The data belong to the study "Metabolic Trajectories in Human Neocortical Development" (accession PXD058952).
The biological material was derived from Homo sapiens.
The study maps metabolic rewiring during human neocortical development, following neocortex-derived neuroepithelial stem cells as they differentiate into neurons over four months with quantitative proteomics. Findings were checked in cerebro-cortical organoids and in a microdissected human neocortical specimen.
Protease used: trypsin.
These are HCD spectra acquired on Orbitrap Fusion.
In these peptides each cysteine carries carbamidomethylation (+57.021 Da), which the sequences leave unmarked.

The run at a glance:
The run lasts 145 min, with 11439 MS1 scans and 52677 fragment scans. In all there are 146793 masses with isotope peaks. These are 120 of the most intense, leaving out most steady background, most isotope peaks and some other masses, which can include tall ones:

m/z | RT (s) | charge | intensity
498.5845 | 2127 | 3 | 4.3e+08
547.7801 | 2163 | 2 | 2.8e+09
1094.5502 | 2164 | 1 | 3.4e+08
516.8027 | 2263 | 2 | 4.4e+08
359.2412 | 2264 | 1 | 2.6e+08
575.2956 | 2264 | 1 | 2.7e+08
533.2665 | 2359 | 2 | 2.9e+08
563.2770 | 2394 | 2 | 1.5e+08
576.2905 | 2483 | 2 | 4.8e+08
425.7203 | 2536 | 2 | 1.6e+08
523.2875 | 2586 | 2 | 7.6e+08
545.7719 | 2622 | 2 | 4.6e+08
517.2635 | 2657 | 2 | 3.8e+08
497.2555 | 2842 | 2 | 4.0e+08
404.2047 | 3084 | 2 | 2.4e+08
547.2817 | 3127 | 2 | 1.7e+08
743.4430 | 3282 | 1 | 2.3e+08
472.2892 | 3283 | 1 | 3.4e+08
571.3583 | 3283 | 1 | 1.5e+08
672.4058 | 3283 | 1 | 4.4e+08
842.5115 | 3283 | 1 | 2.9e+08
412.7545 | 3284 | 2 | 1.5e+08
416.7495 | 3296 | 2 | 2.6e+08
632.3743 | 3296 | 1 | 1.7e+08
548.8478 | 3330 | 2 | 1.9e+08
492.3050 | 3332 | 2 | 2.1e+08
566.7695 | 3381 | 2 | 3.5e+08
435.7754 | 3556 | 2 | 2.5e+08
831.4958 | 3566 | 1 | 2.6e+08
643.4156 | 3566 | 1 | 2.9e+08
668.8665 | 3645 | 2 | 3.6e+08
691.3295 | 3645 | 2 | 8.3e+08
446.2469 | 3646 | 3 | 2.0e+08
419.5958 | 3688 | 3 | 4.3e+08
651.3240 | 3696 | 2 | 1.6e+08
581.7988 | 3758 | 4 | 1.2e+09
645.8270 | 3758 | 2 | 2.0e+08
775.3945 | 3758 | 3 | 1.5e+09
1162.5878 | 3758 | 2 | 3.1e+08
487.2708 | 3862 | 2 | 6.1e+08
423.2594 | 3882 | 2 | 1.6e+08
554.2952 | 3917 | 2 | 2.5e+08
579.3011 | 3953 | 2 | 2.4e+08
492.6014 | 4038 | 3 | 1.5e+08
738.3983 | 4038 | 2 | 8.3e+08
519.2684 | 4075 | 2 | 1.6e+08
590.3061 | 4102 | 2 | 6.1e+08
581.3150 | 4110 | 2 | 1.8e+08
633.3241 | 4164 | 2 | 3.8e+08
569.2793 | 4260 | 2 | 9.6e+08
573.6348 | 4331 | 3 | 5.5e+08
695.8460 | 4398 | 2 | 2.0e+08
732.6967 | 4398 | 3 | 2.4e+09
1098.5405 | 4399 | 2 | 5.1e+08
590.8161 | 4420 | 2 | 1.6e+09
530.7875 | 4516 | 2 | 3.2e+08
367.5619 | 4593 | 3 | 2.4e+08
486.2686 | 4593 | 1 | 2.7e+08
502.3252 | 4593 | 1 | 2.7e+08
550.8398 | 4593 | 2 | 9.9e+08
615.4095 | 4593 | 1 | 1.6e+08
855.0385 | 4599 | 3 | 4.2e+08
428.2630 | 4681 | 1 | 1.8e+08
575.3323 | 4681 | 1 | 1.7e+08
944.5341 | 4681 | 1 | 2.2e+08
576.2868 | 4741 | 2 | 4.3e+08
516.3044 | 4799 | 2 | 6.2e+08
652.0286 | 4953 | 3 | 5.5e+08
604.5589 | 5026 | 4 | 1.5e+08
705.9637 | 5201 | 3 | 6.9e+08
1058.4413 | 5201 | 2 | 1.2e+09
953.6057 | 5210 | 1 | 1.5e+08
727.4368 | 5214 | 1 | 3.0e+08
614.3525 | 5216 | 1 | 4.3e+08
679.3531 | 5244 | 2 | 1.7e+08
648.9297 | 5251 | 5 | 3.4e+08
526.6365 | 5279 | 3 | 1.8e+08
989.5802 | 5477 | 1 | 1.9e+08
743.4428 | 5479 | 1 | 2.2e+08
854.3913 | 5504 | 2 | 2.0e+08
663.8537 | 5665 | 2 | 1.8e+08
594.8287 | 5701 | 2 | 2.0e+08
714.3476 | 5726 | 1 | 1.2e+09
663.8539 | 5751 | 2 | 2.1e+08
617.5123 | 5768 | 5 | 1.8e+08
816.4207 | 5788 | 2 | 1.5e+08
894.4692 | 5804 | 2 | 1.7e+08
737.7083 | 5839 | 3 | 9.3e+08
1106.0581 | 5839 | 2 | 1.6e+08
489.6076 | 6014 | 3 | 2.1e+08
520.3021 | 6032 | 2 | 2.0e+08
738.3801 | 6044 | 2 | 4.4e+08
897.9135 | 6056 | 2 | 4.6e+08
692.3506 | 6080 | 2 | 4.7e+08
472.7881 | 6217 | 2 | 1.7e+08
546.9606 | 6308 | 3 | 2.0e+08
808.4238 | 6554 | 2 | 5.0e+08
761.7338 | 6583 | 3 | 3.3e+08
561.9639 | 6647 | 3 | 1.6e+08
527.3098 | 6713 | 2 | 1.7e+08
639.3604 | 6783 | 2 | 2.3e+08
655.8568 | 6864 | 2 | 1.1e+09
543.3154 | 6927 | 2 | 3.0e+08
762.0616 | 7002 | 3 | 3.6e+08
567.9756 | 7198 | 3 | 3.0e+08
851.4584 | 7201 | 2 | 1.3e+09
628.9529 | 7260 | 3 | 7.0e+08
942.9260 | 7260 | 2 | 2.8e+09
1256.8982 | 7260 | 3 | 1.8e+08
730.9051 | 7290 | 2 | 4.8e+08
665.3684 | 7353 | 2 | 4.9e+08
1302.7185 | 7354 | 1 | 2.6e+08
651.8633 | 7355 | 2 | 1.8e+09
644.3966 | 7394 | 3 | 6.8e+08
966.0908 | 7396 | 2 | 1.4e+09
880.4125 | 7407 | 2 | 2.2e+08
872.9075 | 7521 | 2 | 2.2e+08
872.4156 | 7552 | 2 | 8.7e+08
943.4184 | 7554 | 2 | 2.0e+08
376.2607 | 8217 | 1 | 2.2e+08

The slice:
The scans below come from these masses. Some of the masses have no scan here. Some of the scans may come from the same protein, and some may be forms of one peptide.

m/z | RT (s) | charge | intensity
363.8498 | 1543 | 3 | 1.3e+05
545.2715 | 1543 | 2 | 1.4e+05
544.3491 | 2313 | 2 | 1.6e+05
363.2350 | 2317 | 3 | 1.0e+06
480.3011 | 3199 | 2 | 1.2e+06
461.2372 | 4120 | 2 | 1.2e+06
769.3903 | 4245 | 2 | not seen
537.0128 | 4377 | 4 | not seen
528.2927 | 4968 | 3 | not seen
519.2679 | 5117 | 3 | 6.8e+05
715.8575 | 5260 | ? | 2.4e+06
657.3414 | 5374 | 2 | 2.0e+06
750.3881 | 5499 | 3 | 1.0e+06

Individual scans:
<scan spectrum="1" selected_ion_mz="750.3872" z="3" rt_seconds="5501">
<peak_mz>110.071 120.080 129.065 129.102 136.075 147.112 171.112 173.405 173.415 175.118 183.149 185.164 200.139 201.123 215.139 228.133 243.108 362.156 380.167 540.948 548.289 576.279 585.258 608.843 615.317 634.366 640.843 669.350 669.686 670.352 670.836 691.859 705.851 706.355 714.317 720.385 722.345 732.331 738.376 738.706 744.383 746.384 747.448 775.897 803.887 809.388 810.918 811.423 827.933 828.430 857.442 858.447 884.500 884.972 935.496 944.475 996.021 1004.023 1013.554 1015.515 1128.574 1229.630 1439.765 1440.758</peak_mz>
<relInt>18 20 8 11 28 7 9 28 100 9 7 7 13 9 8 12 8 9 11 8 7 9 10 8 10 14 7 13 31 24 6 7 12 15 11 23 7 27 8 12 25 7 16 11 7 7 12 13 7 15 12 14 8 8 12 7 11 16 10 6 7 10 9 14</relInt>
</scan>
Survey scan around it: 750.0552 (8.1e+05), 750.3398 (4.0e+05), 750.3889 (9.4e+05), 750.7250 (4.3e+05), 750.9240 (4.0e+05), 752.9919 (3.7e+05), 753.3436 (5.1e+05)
Fragment assignments:
imm(H)	110.071
imm(F)	120.080
y1	175.118
b2	243.108
b3-H2O	362.156
b3	380.167
y10++	615.317
y5	634.366
y17+++	669.350
y17+++ iso1	669.686
y12++	720.385
precursor-NH3+++	744.383
y6	747.448
y13-NH3++	775.897
b7	809.388
y14++	827.933
y14++ iso1	828.430
y7	884.500
y8	1013.554
y9	1128.574
y10	1229.630
y12	1439.765
y12 iso1	1440.758
Leading candidate: NQHTLSQPLTDEHLQALFR picked at isotope +1 (likely, 80%) / NQHTLSQ[Deamidated]PLTDEHLQALFR (long shot, 10%)
Source protein: EPM2A-interacting protein 1 (EPM2AIP1, Q7L775)

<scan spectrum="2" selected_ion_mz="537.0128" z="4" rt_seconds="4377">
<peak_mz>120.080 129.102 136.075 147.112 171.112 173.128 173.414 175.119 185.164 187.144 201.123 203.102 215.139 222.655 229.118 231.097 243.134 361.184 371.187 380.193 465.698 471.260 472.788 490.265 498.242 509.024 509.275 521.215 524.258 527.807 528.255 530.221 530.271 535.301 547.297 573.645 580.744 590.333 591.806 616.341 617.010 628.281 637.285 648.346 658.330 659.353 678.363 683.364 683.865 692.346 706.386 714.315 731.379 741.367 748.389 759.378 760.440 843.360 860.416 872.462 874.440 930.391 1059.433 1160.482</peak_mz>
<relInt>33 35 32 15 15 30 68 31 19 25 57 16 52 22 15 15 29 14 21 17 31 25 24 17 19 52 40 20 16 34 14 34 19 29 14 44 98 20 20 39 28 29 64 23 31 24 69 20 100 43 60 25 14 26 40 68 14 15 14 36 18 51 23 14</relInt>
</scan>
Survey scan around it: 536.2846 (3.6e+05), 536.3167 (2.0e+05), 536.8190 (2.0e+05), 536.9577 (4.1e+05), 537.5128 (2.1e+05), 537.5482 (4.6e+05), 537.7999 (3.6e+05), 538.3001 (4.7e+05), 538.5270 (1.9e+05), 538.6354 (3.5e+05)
Fragment assignments:
imm(F)	120.080
y1	175.119
y3	361.184
b6-H2O++	371.187
b6++	380.193
y8++	465.698
FQTL internal	490.265
y4	498.242
y9-H2O++	521.215
y9++	530.221
b4	530.271
y10++	580.744
y11-H2O++	628.281
y11++	637.285
b5	658.330
y6	714.315
a6	731.379
b6-H2O	741.367
b6	759.378
y7	843.360
b7	872.462
y8	930.391
y9	1059.433
y10	1160.482
Leading candidate: RPEFQTLLTESESEHGER (near certain, 99%)
Source protein: EPM2A-interacting protein 1 (EPM2AIP1, Q7L775)

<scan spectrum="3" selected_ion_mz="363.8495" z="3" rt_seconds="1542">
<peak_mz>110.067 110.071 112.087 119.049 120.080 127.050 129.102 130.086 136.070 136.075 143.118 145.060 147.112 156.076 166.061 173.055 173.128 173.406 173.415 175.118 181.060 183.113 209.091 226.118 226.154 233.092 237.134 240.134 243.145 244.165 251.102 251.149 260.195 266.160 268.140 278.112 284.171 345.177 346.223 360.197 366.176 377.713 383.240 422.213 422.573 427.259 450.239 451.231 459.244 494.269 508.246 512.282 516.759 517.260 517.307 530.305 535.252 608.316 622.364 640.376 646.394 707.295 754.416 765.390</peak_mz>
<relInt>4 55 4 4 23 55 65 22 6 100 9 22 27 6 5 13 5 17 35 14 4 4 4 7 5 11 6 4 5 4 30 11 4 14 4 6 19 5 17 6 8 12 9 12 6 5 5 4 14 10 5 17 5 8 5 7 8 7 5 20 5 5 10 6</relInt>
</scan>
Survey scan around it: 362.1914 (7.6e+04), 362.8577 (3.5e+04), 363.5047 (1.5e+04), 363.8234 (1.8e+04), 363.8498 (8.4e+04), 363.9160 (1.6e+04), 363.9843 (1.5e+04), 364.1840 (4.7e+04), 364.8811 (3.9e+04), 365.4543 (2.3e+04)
Fragment assignments:
imm(H)	110.071
y1-H2O	129.102
y1-NH3	130.086
imm(Y)	136.075
a2	145.060
y1	147.112
b2	173.055
VH internal	237.134
NK internal	243.145
y2-H2O	266.160
YN internal	278.112
y2	284.171
EVH internal	366.176
y6++	377.713
y3	383.240
y7-H2O++	450.239
y7++	459.244
y4-H2O	494.269
y8-NH3++	508.246
y4	512.282
y8++	516.759
YNKE internal	535.252
y5-H2O	622.364
y5	640.376
b6	707.295
y6	754.416
Leading candidate: GDYNKEVHK (near certain, 99%)
Source protein: Ezrin (EZR, P15311)

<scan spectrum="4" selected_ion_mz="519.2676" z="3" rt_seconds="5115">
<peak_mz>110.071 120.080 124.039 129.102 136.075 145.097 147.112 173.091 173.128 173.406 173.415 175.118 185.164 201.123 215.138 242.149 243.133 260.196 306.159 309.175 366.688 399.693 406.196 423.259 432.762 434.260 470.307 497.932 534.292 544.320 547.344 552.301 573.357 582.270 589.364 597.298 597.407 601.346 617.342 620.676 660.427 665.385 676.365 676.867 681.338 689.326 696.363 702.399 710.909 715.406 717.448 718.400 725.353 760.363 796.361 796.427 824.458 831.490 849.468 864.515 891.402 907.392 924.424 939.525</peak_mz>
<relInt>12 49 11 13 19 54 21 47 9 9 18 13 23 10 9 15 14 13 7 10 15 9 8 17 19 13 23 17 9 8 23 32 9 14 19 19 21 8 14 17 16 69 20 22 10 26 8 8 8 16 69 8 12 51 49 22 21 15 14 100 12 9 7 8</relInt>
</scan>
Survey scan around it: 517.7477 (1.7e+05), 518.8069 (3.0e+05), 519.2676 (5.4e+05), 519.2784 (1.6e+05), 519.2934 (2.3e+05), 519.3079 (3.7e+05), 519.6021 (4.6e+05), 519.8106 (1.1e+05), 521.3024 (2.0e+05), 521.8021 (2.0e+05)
Fragment assignments:
y1-H2O	129.102
imm(Y)	136.075
y1	147.112
y2	260.196
LEY internal	406.196
y3	423.259
precursor-CH4SO+++	497.932
y4-H2O	534.292
y4	552.301
y5	665.385
y11++	676.365
y11++ iso1	676.867
b6	689.326
b7-CH4SO	696.363
b7	760.363
y6	796.427
b8	891.402
Leading candidate: GM[Oxidation]LK[Methyl]DNAMLEYLK (likely, 75%) / GM[Oxidation]LKD[Methyl]NAMLEYLK (long shot, 10%) / something unlisted (long shot, 15%)
Source protein: Ezrin (EZR, P15311)

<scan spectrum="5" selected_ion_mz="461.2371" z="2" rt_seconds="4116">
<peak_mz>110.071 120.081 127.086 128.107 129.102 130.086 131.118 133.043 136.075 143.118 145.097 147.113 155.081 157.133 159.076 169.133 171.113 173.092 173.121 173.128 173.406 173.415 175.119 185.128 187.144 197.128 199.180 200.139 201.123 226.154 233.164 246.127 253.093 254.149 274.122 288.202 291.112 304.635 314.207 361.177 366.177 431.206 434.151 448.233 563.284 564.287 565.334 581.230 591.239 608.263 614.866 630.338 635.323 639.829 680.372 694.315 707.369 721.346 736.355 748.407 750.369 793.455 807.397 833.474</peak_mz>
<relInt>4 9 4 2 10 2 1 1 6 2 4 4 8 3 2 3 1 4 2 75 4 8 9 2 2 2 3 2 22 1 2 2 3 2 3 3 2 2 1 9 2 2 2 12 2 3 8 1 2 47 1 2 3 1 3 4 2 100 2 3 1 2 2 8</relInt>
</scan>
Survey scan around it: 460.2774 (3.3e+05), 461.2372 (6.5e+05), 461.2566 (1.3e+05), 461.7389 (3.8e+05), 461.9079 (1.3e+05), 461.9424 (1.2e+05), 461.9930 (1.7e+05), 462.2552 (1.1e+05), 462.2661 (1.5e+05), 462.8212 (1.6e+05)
Fragment assignments:
imm(C(cam))	133.043
a2	173.128
y1	175.119
b2	201.123
LC-CO internal	246.127
LC internal	274.122
y2	288.202
y4++	304.635
b3	314.207
y5++	361.177
y3-NH3	431.206
LCC internal	434.151
y3	448.233
y4-NH3	591.239
y4	608.263
y5	721.346
Leading candidate: SILCCLR (near certain, 98%)
Source protein: Prostaglandin E synthase 3 (PTGES3, Q15185)

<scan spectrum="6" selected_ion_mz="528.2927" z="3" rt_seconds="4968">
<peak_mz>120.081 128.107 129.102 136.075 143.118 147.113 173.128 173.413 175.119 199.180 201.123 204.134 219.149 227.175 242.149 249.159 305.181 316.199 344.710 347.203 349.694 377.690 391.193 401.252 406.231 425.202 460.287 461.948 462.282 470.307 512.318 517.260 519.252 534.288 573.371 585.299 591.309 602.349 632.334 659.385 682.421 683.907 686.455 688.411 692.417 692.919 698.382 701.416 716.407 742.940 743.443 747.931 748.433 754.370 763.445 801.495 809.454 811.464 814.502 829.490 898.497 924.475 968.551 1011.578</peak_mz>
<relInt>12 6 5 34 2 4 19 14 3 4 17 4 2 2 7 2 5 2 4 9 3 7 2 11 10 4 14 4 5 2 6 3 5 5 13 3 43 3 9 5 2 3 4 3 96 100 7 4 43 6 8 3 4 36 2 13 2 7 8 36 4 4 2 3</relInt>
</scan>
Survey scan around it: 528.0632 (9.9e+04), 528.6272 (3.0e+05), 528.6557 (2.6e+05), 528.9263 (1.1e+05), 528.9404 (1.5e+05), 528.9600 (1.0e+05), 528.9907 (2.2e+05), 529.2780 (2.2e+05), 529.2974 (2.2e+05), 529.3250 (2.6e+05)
Fragment assignments:
imm(F)	120.081
y1-H2O	129.102
imm(Y)	136.075
y1	147.113
y2	204.134
y3	305.181
y7++	377.690
y4	406.231
b4	512.318
y5-NH3	517.260
y5	534.288
y6	591.309
b5	659.385
a6	688.411
b6	716.407
y7	754.370
a7	801.495
b7	829.490
y9	924.475
Leading candidate: LREIFGLYGQTTGK (near certain, 99%)
Source protein: Small COPII coat GTPase SAR1A (SAR1A, Q9NR31)
Apparently also in the isolation window: VTPTRTEIIILATR (3+), giving y1 175.119, b2 201.123, y3 347.203, y4 460.287, y5 573.371, y6 686.455, b8 898.497, b9 1011.578

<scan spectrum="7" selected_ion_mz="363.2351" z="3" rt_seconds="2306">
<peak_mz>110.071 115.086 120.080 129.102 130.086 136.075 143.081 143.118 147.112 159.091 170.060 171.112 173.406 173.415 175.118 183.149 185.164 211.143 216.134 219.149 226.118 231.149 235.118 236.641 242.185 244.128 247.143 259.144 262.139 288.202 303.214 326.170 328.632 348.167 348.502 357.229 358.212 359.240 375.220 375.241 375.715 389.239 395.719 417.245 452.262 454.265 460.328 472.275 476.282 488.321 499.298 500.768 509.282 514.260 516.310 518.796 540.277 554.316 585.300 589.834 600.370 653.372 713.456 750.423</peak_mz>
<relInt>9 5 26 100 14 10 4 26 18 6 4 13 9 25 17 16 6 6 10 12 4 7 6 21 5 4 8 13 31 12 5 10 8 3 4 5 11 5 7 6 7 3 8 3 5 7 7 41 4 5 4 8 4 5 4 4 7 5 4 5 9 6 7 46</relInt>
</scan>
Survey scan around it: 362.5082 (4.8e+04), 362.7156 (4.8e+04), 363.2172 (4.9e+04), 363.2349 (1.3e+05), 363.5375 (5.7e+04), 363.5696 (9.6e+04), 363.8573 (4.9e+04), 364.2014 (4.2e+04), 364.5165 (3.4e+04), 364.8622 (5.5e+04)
Fragment assignments:
imm(F)	120.080
y1-H2O	129.102
y1-NH3	130.086
y1	147.112
y4++	236.641
y2-H2O	244.128
b2-NH3	259.144
y2	262.139
PID internal	326.170
y6++	357.229
b3-NH3	358.212
y3	375.220
b3	375.241
y4-H2O	454.265
a4	460.328
y4	472.275
b4	488.321
y5	600.370
y6	713.456
Leading candidate: KFVIKPIDK (near certain, 99%)
Source protein: Ezrin (EZR, P15311) (or a close relative)

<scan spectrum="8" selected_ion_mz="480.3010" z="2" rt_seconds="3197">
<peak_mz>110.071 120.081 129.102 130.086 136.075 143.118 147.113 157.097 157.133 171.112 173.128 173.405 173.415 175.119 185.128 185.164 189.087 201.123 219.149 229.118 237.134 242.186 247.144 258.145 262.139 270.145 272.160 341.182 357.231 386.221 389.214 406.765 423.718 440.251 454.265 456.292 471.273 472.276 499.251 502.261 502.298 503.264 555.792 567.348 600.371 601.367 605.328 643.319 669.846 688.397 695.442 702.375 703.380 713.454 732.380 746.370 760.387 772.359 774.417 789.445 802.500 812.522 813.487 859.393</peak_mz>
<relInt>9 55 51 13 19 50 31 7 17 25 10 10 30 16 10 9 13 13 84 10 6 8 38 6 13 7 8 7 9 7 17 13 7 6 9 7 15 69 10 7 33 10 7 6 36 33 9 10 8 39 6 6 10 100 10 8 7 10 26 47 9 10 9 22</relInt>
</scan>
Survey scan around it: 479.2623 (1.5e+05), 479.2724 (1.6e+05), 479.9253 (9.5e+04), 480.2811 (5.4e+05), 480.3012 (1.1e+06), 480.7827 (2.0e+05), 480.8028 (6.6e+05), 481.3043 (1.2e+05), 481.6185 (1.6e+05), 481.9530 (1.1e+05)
Compared with scan 7, the neutral mass is about 128.10 Da lighter. Recurring here: scan 7's y1, y2, y4, y5, y6 and y6++. Moved by the same mass: scan 7's b3 to 247.144 (b2 here).
Fragment assignments:
imm(F)	120.081
y1-H2O	129.102
y1-NH3	130.086
y1	147.113
ID-CO internal	201.123
a2	219.149
ID internal	229.118
IK internal	242.186
b2	247.144
y2	262.139
y6++	357.231
y7++	406.765
y4-H2O	454.265
y4	472.276
y5	600.371
y6-H2O	695.442
y6	713.454
y7	812.522
b7	813.487
Leading candidate: FVIKPIDK (near certain, 99%)
Source protein: Ezrin (EZR, P15311) (or a close relative)
Apparently also in the isolation window: GLTSVINQK (2+), giving b2 171.112, b3 272.160, y3 389.214, y4 502.298, y5 601.367, y6 688.397, y7 789.445

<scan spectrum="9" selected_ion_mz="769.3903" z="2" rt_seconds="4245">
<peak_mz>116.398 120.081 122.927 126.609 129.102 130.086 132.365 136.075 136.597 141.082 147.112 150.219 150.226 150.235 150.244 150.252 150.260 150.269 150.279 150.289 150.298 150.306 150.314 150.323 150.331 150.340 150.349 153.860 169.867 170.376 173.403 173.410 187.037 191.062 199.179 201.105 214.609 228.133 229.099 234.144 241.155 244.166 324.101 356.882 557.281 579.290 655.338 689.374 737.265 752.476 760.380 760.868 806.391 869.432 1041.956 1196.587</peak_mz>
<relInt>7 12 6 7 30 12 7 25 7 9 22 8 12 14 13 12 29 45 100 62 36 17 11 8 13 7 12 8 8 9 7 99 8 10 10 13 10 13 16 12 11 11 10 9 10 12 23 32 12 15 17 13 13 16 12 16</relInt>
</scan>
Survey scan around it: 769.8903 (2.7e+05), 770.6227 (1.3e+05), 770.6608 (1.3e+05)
Fragment assignments: nothing assigned
Leading candidate: no confident match

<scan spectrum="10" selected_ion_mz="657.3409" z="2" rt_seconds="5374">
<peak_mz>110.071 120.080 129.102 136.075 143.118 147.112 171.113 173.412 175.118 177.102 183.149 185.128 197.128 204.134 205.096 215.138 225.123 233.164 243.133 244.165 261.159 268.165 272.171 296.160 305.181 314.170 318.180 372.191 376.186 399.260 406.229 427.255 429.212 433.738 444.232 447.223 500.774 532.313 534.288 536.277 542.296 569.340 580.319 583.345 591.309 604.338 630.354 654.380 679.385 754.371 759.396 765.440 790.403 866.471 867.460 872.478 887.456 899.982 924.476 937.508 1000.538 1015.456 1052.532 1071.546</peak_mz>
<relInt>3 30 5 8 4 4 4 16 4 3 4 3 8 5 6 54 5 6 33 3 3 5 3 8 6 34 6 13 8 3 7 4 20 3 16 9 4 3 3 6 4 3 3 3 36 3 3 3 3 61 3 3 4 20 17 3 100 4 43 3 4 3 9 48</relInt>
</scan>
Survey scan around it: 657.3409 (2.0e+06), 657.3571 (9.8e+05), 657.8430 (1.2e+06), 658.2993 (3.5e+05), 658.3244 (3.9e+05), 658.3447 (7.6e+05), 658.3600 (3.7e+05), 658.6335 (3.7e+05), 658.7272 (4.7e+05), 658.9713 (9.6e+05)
Against scan 6, the neutral mass is about 269.19 Da lighter. Recurring here: that scan's y1, y2, y3, y4, y5, y6, y7 and y9. Moved by the same mass: scan 6's b4 to 243.133 (b2 here), b6 to 447.223 (b4 here).
Fragment assignments:
imm(F)	120.080
y1-H2O	129.102
imm(Y)	136.075
GL-CO internal	143.118
y1	147.112
GL internal	171.113
FG-CO internal	177.102
y2	204.134
FG internal	205.096
a2	215.138
b2-H2O	225.123
IF-CO internal	233.164
b2	243.133
IF internal	261.159
y6++	296.160
y3	305.181
IFG internal	318.180
b3-H2O	372.191
y4	406.229
b4-H2O	429.212
b4	447.223
y5	534.288
y10++	536.277
b5-H2O	542.296
y6	591.309
y7	754.371
y8	867.460
y9	924.476
y10	1071.546
Leading candidate: EIFGLYGQTTGK (near certain, 99%)
Source protein: Small COPII coat GTPase SAR1A (SAR1A, Q9NR31)
Apparently also in the isolation window: ELALPGELTQSR (2+), giving y1 175.118, b3 314.170, b4 427.255, y5 604.338, y7 790.403, y8 887.456, y9 1000.538

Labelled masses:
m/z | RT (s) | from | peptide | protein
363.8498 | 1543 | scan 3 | GDYNKEVHK | EZR
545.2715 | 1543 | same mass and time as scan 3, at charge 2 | GDYNKEVHK | EZR
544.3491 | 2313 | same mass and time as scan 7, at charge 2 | KFVIKPIDK | EZR (or a close relative)
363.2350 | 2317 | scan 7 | KFVIKPIDK | EZR (or a close relative)
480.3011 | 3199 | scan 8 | FVIKPIDK | EZR (or a close relative)
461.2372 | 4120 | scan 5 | SILCCLR | PTGES3
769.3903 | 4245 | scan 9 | not assigned | -
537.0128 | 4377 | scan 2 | RPEFQTLLTESESEHGER | EPM2AIP1
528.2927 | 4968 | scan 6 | LREIFGLYGQTTGK | SAR1A
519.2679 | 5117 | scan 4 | GM[Oxidation]LK[Methyl]DNAMLEYLK (site uncertain) | EZR
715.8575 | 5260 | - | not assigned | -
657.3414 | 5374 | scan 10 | EIFGLYGQTTGK | SAR1A
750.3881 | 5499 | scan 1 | NQHTLSQPLTDEHLQALFR picked at isotope +1 (uncertain) | EPM2AIP1

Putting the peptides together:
- Scans 1 and 2: 2 peptides of EPM2A-interacting protein 1 (EPM2AIP1, Q7L775). These scans cover residues 315-332 and 567-585 of its 607 residues.
- Scans 3, 4, 7 and 8: 4 peptides of Ezrin (EZR, P15311). These scans cover residues 135-143, 181-193 and 254-262 of its 586 residues. 2 of the peptides could also come from a close relative.
- Scans 6 and 10: 2 peptides of Small COPII coat GTPase SAR1A (SAR1A, Q9NR31). These scans cover residues 147-160 of its 198 residues.